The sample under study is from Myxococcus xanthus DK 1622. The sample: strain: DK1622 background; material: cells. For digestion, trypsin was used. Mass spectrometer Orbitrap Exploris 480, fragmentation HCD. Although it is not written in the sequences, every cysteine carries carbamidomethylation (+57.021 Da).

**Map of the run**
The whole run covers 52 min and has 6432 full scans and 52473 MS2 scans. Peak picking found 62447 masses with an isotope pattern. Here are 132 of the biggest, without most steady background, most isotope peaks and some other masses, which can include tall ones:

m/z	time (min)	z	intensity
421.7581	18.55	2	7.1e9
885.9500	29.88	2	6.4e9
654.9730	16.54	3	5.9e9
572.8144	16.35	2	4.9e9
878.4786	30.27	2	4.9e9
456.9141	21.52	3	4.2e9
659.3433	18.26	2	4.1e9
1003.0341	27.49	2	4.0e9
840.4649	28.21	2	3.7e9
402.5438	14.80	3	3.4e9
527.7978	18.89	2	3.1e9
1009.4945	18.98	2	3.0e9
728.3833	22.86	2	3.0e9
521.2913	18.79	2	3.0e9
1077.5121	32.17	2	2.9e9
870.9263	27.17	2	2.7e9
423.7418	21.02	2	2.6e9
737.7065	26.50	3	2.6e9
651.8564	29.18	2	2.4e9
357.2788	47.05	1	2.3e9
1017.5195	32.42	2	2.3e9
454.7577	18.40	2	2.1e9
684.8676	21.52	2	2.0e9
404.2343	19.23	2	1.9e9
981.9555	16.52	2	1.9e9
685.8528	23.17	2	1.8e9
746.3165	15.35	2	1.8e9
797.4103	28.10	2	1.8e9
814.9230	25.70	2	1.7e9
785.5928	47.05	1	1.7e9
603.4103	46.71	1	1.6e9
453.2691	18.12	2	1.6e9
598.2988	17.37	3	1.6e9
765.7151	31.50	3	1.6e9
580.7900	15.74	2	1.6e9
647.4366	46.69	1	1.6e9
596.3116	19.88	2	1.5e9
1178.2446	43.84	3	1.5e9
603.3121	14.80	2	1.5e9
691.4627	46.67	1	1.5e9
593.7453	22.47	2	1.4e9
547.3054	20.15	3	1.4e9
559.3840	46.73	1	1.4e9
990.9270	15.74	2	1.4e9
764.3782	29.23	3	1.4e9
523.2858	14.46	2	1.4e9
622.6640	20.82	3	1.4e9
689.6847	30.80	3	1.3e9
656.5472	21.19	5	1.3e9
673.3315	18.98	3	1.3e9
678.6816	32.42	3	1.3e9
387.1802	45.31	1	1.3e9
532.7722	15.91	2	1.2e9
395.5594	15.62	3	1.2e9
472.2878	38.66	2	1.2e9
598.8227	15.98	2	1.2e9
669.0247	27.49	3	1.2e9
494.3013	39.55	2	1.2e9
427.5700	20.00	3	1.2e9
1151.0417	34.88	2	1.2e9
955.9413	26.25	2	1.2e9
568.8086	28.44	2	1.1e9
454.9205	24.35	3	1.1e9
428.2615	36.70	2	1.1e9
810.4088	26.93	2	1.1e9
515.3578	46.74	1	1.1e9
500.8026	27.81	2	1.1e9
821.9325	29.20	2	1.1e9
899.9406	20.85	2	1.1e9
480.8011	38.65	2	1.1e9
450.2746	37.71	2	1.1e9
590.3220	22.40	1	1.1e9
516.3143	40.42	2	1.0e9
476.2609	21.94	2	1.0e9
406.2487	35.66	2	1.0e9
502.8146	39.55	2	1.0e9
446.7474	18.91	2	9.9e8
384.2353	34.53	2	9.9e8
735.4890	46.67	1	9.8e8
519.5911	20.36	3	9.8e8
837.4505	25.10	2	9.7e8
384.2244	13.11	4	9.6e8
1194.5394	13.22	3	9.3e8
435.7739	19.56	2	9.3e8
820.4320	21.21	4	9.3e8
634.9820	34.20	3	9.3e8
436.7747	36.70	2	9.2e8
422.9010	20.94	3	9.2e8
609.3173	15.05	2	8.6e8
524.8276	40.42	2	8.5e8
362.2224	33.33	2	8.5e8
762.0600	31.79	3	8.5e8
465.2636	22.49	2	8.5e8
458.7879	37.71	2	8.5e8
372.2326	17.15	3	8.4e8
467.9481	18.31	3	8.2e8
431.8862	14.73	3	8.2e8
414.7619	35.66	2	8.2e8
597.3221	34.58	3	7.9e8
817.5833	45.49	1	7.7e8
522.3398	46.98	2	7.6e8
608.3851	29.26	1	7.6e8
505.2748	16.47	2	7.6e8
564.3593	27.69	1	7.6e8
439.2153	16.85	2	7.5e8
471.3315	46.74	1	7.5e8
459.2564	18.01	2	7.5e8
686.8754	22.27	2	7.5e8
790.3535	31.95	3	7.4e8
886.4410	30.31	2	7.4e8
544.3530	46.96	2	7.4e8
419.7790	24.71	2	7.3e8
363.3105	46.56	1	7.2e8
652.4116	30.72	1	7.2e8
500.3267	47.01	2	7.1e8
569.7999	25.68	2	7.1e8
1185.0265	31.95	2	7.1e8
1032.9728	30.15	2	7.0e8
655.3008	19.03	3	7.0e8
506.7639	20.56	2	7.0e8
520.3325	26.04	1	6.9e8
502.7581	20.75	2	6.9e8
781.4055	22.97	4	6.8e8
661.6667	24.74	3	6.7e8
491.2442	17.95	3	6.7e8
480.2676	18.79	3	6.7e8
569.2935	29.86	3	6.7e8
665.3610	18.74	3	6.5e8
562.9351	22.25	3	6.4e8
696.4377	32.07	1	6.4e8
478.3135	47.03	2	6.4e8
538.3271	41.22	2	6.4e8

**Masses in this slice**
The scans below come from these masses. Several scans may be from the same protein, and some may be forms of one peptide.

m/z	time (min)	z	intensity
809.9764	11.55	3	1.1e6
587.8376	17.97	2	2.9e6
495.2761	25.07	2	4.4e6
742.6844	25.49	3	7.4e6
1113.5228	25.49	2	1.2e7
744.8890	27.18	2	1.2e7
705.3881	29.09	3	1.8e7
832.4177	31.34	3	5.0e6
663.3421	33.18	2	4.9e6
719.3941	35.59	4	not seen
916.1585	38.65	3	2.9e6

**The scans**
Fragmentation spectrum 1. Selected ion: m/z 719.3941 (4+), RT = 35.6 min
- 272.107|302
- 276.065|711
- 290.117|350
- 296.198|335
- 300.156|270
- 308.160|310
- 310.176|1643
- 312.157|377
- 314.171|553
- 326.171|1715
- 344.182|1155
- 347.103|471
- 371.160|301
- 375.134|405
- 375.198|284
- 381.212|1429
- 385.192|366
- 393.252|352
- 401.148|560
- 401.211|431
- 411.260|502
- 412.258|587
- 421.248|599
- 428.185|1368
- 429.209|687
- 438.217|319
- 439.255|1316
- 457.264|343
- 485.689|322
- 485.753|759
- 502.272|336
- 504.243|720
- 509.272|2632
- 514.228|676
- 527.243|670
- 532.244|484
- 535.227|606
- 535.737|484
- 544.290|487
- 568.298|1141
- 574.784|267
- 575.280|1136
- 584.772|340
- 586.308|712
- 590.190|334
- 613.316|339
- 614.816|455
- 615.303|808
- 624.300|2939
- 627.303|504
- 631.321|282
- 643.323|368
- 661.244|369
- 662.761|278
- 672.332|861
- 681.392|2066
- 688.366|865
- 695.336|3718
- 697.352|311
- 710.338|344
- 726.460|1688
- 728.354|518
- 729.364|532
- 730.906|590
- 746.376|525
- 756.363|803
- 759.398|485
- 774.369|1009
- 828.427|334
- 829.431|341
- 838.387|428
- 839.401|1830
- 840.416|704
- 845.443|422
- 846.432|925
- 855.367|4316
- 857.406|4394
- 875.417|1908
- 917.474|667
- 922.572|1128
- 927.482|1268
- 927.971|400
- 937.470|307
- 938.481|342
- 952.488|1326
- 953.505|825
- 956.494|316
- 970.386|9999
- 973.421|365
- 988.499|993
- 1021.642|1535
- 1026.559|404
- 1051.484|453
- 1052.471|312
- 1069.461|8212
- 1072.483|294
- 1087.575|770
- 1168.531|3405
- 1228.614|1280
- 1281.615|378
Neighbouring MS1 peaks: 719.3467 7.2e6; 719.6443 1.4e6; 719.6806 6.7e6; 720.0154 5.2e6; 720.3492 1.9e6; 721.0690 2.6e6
Fragment ions: 375.198 y3, 411.260 b4-NH3, 412.258 b9++, 504.243 y4, 575.280 y5, 614.816 y12++, 688.366 y6, 726.460 b8, 759.398 y7, 828.427 y8-H2O, 829.431 y8-H2O isotope, 846.432 y8, 917.474 y9, 922.572 b10, 927.482 y19++, 1021.642 b11, 1228.614 y12
Matches:
1) KLVSAAGVPVVPGSEGVVPDVASALAEAER | 90%
Protein: Biotin carboxylase (mxan5595, Q1A7N2)

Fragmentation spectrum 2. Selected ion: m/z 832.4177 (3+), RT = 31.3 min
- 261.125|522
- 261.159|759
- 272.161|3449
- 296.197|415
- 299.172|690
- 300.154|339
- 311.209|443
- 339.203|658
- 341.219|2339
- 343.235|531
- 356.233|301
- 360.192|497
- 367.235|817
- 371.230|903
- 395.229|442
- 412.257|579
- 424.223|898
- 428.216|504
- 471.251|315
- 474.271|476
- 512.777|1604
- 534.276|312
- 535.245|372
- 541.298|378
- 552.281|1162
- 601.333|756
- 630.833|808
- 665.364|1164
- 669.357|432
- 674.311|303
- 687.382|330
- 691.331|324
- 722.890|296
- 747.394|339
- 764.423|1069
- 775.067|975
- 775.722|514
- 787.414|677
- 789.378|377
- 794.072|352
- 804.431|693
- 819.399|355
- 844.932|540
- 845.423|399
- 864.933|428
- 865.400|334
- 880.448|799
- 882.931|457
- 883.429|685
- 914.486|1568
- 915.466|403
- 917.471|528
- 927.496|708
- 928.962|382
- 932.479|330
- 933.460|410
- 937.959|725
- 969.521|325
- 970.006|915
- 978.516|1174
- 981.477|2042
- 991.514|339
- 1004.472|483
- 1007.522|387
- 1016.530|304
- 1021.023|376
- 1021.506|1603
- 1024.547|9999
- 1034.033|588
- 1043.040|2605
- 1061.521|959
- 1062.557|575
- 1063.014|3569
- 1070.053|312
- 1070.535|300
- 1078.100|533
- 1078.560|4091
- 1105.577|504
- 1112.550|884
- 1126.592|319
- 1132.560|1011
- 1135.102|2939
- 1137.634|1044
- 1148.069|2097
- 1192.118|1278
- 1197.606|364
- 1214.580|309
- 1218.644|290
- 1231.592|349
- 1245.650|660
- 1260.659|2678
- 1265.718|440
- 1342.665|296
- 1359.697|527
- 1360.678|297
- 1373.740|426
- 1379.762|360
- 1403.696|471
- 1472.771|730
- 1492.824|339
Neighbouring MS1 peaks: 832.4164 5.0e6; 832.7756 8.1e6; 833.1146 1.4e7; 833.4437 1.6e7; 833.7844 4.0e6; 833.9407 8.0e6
Fragment ions: 272.161 b3, 300.154 int(EAV), 343.235 a4, 371.230 b4, 474.271 y4, 601.333 int(PFVKE), 630.833 y11++, 687.382 y12++, 787.414 y14++, 789.378 y7, 844.932 y15++, 845.423 b16-NH3++, 880.448 y16++, 917.471 y8, 928.962 y17-H2O++, 937.959 y17++, 981.477 y18++, 1016.530 y9, 1063.014 y19++, 1112.550 y20++, 1148.069 y21++, 1197.606 y22++, 1260.659 y11, 1373.740 y12
Matches:
1) TVAVYSDADAELPFVKEADEAVR | 99%
Protein: Biotin carboxylase (mxan5595, Q1A7N2)
Probably co-isolated: INLAEQGYDLNKIPYVIQYNK [z=3] - 341.219 b3, 412.257 b4, 424.223 y3, 541.298 b5, 552.281 y4, 665.364 y5, 669.357 b6, 927.496 y7, 1004.472 b9, 1024.547 y8, 1137.634 y9, 1231.592 b11, 1359.697 b12, 1472.771 b13

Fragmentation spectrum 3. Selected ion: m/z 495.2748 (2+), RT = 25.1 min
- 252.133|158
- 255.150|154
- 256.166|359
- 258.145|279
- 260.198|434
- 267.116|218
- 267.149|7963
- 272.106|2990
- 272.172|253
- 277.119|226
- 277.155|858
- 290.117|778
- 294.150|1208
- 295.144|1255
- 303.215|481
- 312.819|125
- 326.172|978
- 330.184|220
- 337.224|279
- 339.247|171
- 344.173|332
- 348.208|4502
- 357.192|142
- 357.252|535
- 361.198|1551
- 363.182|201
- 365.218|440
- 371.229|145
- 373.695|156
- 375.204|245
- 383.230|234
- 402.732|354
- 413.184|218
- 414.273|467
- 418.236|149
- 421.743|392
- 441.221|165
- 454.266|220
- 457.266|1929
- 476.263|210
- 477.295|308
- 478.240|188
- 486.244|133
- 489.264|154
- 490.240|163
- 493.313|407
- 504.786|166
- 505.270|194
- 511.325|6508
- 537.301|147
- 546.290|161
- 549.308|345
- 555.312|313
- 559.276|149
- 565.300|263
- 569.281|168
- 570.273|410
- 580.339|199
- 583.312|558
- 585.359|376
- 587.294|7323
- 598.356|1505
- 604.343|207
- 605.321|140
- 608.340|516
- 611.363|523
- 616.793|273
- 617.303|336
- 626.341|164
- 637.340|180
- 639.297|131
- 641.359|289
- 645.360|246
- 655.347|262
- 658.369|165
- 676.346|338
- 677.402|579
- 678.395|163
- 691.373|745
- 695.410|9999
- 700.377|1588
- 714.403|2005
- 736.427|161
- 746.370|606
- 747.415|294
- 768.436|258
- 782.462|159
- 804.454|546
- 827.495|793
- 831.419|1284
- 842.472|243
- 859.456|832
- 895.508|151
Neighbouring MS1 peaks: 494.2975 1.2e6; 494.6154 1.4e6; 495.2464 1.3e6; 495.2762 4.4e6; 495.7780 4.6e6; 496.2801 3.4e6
Fragment ions: 252.133 int(PGP), 256.166 y5++, 260.198 y2, 267.149 a2, 295.144 b2, 348.208 y7++, 357.252 y3, 365.218 int(PGPL), 414.273 y4, 421.743 y8++, 511.325 y5, 549.308 int(PSPGPL), 598.356 y6, 677.402 y7-H2O, 695.410 y7, 842.472 y8
Matches:
1) FFPSPGPLK | 99%
Protein: Biotin carboxylase (mxan5595, Q1A7N2)

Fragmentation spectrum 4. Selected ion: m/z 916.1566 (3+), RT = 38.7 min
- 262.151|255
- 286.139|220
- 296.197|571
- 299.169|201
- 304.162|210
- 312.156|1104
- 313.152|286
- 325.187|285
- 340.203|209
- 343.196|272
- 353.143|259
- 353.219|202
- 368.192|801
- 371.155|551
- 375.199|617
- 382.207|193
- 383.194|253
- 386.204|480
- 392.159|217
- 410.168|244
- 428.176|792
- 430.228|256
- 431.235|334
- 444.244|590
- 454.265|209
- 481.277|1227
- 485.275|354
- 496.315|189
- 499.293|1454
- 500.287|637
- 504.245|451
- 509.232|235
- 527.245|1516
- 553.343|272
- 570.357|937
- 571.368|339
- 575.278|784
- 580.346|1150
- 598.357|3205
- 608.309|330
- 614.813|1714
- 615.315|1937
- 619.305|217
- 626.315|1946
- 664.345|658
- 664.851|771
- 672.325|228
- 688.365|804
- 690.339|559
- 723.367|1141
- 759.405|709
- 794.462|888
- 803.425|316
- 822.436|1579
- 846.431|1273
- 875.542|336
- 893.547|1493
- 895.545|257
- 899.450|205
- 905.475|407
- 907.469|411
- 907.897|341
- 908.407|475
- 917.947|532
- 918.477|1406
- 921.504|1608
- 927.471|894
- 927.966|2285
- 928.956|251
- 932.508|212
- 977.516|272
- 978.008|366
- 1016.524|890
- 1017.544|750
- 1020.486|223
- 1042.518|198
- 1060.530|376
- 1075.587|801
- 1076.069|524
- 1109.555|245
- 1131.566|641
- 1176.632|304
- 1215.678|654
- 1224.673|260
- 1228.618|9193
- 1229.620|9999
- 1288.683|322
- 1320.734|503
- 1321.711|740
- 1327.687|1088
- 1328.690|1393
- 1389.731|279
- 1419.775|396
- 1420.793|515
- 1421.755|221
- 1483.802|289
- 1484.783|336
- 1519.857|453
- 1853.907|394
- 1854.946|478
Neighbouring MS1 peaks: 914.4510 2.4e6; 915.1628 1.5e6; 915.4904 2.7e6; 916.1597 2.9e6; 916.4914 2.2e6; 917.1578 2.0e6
Relative to scan 1, the neutral mass is about 128.10 Da lighter. Recurring here: that scan's y4, y5, y6, y7, y8, y12, y12++ and y19++. Moved by the same mass: scan 1's b8 to 598.357 (b7 here), b11 to 893.547 (b10 here).
Fragment ions: 286.139 int(EGV), 296.197 int(VPV), 299.169 int(AAGV), 304.162 y2, 312.156 int(VPD), 325.187 int(AGVP), 343.196 int(ASAL), 353.219 b4-H2O, 371.155 int(PGSE), 375.199 y3, 383.194 int(PDVA), 428.176 int(PGSEG), 481.277 b6-H2O, 499.293 b6, 504.245 y4, 527.245 int(PGSEGV), 570.357 a7, 575.278 y5, 580.346 b7-H2O, 598.357 b7, 614.813 y12++, 615.315 y12++ isotope, 664.345 y13++, 664.851 y13++ isotope, 688.365 y6, 759.405 y7, 846.431 y8, 875.542 b10-H2O, 893.547 b10, 899.450 y9-H2O, 927.471 y19++, 1016.524 y10, 1017.544 y21-H2O++, 1131.566 y11, 1228.618 y12, 1229.620 y12 isotope, 1320.734 b15, 1327.687 y13, 1328.690 y13 isotope, 1419.775 b16, 1853.907 y19
Matches:
1) LVSAAGVPVVPGSEGVVPDVASALAEAER | 99%
Protein: Biotin carboxylase (mxan5595, Q1A7N2)

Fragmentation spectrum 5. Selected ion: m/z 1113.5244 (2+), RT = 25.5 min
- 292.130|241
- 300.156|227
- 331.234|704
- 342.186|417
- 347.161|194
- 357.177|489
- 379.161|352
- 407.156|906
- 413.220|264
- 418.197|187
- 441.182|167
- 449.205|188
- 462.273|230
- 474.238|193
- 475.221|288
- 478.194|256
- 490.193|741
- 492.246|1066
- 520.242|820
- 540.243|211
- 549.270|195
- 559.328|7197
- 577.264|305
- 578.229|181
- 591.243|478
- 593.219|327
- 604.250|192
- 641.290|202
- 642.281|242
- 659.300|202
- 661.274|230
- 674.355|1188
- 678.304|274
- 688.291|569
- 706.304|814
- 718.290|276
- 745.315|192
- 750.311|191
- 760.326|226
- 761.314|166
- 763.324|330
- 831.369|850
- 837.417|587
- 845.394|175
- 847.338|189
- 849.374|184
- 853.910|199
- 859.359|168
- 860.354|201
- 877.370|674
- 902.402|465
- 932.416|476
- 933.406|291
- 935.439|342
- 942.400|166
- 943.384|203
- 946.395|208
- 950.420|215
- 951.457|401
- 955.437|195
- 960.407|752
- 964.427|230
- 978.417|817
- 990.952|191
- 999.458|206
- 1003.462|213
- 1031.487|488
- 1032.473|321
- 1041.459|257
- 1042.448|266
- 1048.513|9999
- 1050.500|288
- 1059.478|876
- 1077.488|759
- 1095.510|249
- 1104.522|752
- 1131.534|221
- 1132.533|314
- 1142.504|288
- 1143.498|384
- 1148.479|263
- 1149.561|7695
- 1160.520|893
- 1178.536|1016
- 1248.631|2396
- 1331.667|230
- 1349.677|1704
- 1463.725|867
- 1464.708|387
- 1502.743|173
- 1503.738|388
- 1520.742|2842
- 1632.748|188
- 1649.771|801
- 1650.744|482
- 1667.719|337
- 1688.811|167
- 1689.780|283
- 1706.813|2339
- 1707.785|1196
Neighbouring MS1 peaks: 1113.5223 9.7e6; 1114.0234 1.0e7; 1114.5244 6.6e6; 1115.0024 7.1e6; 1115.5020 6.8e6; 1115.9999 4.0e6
Fragment ions: 292.130 int(AGY), 300.156 b3, 331.234 y3, 342.186 int(PMI), 357.177 b4, 407.156 int(DAGY), 413.220 int(PMIA), 462.273 y4, 490.193 int(PNYD), 492.246 a5, 520.242 b5, 549.270 a6, 559.328 y5, 577.264 b6, 674.355 y6, 688.291 b7-H2O, 706.304 b7, 718.290 int(PNYDPM), 745.315 b8-H2O, 763.324 b8, 837.417 y7, 845.394 y16-NH3++, 849.374 a9, 853.910 y16++, 859.359 b9-H2O, 877.370 b9, 935.439 y17++, 950.420 a10, 951.457 y8, 955.437 y18-NH3++, 960.407 b10-H2O, 978.417 b10, 990.952 y19-NH3++, 1031.487 y9-NH3, 1048.513 y9, 1059.478 b11-H2O, 1077.488 b11, 1104.522 precursor-H2O++, 1132.533 y10-NH3, 1149.561 y10, 1160.520 b12-H2O, 1178.536 b12, 1248.631 y11, 1331.667 y12-H2O, 1349.677 y12, 1463.725 y13, 1502.743 y14-H2O, 1520.742 y14, 1632.748 y15-NH3, 1649.771 y15, 1667.719 b16, 1688.811 y16-H2O, 1689.780 y16-NH3, 1706.813 y16
Matches:
1) LDAGYGEGNTVTPNYDPMIAK | 99%
Protein: Biotin carboxylase (mxan5595, Q1A7N2)

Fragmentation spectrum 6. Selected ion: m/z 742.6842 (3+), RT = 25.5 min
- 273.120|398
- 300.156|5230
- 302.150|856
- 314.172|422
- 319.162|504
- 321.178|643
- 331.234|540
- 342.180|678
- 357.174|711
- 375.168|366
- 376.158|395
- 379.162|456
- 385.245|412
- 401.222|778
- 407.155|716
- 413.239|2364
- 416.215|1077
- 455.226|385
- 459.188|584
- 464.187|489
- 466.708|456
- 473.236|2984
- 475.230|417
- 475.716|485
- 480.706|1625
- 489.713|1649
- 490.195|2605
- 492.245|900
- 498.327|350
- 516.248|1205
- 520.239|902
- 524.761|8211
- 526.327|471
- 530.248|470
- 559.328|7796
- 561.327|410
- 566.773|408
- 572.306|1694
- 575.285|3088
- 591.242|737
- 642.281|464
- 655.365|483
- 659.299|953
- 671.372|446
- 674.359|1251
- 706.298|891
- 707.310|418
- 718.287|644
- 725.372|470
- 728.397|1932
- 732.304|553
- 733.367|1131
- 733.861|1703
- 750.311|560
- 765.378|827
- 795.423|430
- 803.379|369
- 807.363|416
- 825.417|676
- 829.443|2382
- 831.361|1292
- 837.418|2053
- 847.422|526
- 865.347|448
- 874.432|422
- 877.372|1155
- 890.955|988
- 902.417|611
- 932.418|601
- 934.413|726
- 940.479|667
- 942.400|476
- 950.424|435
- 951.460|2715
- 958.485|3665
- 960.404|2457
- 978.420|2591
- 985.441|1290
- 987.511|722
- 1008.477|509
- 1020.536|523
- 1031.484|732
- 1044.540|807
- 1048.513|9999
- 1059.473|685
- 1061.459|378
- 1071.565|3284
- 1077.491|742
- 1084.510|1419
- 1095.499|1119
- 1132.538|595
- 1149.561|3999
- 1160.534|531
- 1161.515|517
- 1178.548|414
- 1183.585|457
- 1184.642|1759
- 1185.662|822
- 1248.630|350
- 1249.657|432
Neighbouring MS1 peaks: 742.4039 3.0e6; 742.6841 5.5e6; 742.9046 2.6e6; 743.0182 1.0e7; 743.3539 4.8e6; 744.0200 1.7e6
Same neutral mass as scan 5, at another charge and at about the same time. Recurring here: scan 5's y3, y5, y6, y7, y8, y9, y10 and y11.
Fragment ions: 273.120 int(GNT), 300.156 b3, 331.234 y3, 357.174 b4, 375.168 int(PNY), 407.155 int(DAGY), 416.215 int(NTVT), 490.195 int(PNYD), 492.245 a5, 516.248 y9-NH3++, 520.239 b5, 524.761 y9++, 559.328 y5, 566.773 y10-NH3++, 575.285 y10++, 674.359 y6, 706.298 b7, 718.287 int(PNYDPM), 837.418 y7, 877.372 b9, 950.424 a10, 951.460 y8, 960.404 b10-H2O, 978.420 b10, 1031.484 y9-NH3, 1048.513 y9, 1059.473 b11-H2O, 1077.491 b11, 1132.538 y10-NH3, 1149.561 y10, 1161.515 b12-NH3, 1248.630 y11
Matches:
1) LDAGYGEGNTVTPNYDPMIAK | 99%
Protein: Biotin carboxylase (mxan5595, Q1A7N2)

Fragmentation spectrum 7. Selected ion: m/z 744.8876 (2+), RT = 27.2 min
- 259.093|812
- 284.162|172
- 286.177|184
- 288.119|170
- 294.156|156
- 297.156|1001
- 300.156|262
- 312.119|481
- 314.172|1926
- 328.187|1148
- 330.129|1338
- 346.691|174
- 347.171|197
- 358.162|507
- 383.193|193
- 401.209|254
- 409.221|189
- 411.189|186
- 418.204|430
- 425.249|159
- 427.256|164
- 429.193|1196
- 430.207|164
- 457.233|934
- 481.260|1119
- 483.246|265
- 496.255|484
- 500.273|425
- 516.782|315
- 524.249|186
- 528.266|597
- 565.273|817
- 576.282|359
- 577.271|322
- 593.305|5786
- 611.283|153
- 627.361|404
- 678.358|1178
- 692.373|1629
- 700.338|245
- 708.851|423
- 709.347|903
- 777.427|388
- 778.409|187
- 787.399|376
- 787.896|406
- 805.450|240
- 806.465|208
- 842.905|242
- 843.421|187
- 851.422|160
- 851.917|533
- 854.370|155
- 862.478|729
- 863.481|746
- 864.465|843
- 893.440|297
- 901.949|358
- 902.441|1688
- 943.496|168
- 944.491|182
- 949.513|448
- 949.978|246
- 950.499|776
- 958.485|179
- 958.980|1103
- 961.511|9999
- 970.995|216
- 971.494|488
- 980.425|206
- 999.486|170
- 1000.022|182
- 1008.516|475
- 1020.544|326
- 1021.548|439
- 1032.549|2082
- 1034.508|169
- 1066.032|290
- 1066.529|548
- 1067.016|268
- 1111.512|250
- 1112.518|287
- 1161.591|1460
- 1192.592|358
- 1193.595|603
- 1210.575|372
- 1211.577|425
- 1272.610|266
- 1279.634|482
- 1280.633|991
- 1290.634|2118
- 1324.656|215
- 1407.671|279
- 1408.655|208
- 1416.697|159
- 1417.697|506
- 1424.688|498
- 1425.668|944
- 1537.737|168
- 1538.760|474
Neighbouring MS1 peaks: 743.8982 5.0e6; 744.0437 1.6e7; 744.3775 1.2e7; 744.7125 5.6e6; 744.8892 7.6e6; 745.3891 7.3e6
Fragment ions: 284.162 int(PSV), 312.119 int(EEA-H2O), 328.187 b3, 330.129 int(EEA), 347.171 y3, 358.162 int(VEE), 418.204 y4, 457.233 b4, 481.260 y9++, 500.273 a5, 516.782 y10++, 528.266 b5, 565.273 y5, 678.358 y6, 777.427 y7, 864.465 y8, 943.496 y9-H2O, 944.491 y9-NH3, 961.511 y9, 1032.549 y10, 1161.591 y11, 1290.634 y12
Matches:
1) VVEEAPSVLFADGR | 99%
Protein: Biotin carboxylase (mxan5595, Q1A7N2)
Probably co-isolated: VDVLTEGVHSGDASGIVPSSFR [z=3] - 314.172 b3, 409.221 y3, 427.256 b4, 496.255 y4, 593.305 y5, 692.373 y6, 862.478 y8, 949.513 y9, 950.499 b9, 1020.544 y10, 1192.592 y12, 1279.634 y13, 1416.697 y14

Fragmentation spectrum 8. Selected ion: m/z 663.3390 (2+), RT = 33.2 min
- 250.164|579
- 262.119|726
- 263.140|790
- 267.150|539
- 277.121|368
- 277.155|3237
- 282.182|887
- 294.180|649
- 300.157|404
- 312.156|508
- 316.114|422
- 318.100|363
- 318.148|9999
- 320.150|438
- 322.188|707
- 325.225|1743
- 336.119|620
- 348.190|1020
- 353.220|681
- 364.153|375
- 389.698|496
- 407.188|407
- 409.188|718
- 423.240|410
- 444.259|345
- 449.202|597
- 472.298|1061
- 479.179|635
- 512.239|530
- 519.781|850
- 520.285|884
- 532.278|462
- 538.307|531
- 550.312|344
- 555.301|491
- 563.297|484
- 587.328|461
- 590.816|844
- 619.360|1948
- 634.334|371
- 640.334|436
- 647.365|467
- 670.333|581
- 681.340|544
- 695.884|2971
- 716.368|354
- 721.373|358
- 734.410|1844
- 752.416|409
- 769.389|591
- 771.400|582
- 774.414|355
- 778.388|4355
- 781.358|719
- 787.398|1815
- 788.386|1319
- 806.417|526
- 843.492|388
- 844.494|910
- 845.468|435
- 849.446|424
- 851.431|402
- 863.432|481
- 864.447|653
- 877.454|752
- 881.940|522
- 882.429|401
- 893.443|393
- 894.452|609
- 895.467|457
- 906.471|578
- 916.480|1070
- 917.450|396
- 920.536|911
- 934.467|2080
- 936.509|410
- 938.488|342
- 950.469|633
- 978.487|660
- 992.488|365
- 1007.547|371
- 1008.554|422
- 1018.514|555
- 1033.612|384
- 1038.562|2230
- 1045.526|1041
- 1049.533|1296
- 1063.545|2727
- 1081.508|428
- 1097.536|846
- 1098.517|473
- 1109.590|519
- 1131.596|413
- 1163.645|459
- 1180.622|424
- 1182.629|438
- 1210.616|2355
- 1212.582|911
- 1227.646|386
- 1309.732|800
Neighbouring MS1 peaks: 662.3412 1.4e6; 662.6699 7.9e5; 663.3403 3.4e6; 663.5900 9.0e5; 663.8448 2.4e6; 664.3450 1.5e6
Fragment ions: 263.140 y2, 277.155 b2, 312.156 int(DPV), 316.114 int(AED), 325.225 int(PVK), 348.190 b3, 364.153 int(YAE), 423.240 int(KFF), 479.179 int(YAED), 532.278 b9++, 538.307 y4, 619.360 int(PVKFF), 734.410 y6, 788.386 b7, 849.446 y7, 916.480 b8, 978.487 y8, 1045.526 b9-H2O, 1049.533 y9, 1063.545 b9, 1210.616 b10, 1212.582 y10
Matches:
1) IYAEDPVKFFP | 99%
Protein: Biotin carboxylase (mxan5595, Q1A7N2)

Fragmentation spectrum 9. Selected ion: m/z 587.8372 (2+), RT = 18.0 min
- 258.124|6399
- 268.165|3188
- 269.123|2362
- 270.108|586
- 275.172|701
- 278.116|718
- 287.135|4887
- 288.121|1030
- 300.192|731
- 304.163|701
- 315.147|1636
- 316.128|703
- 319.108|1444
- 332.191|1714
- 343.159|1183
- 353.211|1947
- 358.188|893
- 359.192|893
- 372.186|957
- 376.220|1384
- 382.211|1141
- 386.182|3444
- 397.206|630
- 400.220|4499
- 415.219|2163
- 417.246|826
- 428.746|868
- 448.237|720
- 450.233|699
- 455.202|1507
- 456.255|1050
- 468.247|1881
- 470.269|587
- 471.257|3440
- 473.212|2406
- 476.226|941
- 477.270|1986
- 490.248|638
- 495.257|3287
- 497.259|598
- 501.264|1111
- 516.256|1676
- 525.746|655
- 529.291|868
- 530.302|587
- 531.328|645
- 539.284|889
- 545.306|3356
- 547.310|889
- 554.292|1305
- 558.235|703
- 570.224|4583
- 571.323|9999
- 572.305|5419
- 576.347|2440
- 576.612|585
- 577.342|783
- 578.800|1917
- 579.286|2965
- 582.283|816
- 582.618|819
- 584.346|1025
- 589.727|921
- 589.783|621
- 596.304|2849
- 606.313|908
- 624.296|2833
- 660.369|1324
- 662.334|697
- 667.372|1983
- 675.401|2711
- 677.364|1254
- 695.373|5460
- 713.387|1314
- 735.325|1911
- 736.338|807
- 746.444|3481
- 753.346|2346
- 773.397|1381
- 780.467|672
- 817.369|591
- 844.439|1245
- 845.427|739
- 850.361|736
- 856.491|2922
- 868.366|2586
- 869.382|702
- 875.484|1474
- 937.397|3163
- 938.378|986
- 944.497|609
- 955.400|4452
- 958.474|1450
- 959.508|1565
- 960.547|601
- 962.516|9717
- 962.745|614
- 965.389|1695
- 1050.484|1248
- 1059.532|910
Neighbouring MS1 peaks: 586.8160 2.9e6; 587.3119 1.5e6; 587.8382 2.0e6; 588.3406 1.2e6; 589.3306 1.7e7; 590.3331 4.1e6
Fragment ions: 275.172 y3, 300.192 b3, 359.192 y4-NH3, 376.220 y4, 477.270 y5, 675.401 y7, 746.444 y8, 875.484 y9, 944.497 y10-H2O, 962.516 y10
Matches:
1) VLSEAVVTTAGK | 90%
Protein: TonB dependent receptor (MXAN_4559, Q1D3P6)
Probably co-isolated: CGTPVELAATR [z=2] - 319.108 b3, 531.328 y5, 660.369 y6, 856.491 y8

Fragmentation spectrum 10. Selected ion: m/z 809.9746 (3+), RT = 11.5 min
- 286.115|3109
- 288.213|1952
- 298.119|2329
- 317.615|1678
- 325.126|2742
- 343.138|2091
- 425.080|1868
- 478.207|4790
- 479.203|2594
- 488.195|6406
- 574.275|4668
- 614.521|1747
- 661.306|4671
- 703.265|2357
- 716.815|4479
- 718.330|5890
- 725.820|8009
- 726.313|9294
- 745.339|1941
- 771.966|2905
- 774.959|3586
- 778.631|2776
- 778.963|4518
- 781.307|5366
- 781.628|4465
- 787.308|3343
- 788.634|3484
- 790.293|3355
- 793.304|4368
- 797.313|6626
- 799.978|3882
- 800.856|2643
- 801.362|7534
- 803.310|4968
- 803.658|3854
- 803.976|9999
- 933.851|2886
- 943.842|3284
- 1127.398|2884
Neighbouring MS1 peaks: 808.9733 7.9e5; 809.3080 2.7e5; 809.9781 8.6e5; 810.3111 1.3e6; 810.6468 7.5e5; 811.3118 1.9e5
Fragment ions: none
Matches: unassigned

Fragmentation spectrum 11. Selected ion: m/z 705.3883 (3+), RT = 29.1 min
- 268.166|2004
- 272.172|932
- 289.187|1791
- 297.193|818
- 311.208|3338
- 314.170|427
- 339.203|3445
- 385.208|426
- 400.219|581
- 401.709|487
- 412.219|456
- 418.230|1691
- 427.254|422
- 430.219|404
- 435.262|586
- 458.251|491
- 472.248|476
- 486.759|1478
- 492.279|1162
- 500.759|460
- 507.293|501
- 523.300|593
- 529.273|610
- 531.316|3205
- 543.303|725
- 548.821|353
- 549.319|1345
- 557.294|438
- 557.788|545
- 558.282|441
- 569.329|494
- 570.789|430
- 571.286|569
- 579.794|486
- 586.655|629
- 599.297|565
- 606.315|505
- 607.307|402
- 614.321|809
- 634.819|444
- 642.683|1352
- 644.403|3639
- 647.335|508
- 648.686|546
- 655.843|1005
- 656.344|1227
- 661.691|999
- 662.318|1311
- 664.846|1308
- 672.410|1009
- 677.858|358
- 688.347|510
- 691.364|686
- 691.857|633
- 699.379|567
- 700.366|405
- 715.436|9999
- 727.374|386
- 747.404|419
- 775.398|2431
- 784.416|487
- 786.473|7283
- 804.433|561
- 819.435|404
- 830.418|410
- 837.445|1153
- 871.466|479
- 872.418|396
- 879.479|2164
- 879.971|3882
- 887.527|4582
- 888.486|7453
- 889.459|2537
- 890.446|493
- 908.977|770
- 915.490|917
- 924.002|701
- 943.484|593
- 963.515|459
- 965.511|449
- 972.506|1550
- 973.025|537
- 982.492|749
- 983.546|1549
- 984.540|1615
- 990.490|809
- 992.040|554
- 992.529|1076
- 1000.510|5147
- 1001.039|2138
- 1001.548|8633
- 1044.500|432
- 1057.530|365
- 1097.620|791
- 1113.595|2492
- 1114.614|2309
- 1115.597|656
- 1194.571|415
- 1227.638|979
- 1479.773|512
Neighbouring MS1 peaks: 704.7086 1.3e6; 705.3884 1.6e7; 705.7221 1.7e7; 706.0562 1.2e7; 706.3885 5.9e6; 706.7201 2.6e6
Fragment ions: 268.166 b3, 289.187 y3, 297.193 int(PAK), 311.208 a4, 314.170 int(LEA), 339.203 b4, 385.208 int(LEAA), 400.219 y4-H2O, 412.219 int(PAKD), 418.230 y4, 427.254 int(AILE), 435.262 y9-H2O++, 492.279 y10-H2O++, 500.759 b10++, 507.293 b6, 531.316 y5, 548.821 y11-H2O++, 549.319 y11-NH3++, 614.321 b12++, 644.403 y6, 648.686 y19+++, 655.843 b13-H2O++, 656.344 b13-H2O++ isotope, 662.318 int(PAKDSY), 664.846 b13++, 691.364 b14-H2O++, 691.857 b14-NH3++, 699.379 precursor-H2O+++, 700.366 b14++, 715.436 y7, 727.374 b15-NH3++, 786.473 y8, 804.433 y15++, 819.435 b9-H2O, 837.445 b9, 879.479 y17-H2O++, 879.971 y17-NH3++, 887.527 y9, 888.486 y17++, 915.490 y18-NH3++, 924.002 y18++, 963.515 y19-H2O++, 982.492 b10-H2O, 983.546 y10-H2O, 992.040 y20-H2O++, 992.529 y20-NH3++, 1000.510 b10, 1001.039 y20++, 1097.620 y11-NH3, 1113.595 b11, 1227.638 b12, 1479.773 y14
Matches:
1) IGPAPAKDSYLNTAAILEAAK | 99%
Protein: Biotin carboxylase (mxan5595, Q1A7N2)

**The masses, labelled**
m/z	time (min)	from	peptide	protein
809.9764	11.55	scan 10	unknown	-
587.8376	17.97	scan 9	VLSEAVVTTAGK	TonB dependent receptor (Q1D3P6)
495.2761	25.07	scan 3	FFPSPGPLK	Biotin carboxylase (Q1A7N2)
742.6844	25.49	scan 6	LDAGYGEGNTVTPNYDPMIAK	Biotin carboxylase (Q1A7N2)
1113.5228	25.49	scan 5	LDAGYGEGNTVTPNYDPMIAK	Biotin carboxylase (Q1A7N2)
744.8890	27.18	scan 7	VVEEAPSVLFADGR	Biotin carboxylase (Q1A7N2)
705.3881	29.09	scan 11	IGPAPAKDSYLNTAAILEAAK	Biotin carboxylase (Q1A7N2)
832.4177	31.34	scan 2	TVAVYSDADAELPFVKEADEAVR	Biotin carboxylase (Q1A7N2)
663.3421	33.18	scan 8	IYAEDPVKFFP	Biotin carboxylase (Q1A7N2)
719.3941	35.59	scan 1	KLVSAAGVPVVPGSEGVVPDVASALAEAER	Biotin carboxylase (Q1A7N2)
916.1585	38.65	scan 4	LVSAAGVPVVPGSEGVVPDVASALAEAER	Biotin carboxylase (Q1A7N2)

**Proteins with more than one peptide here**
- Scans 1, 2, 3, 4, 5, 6, 7, 8 and 11: 8 peptides of Biotin carboxylase (mxan5595, Q1A7N2). These scans cover residues 50-93, 143-172, 260-273, 364-380 and 392-412 of its 472 residues.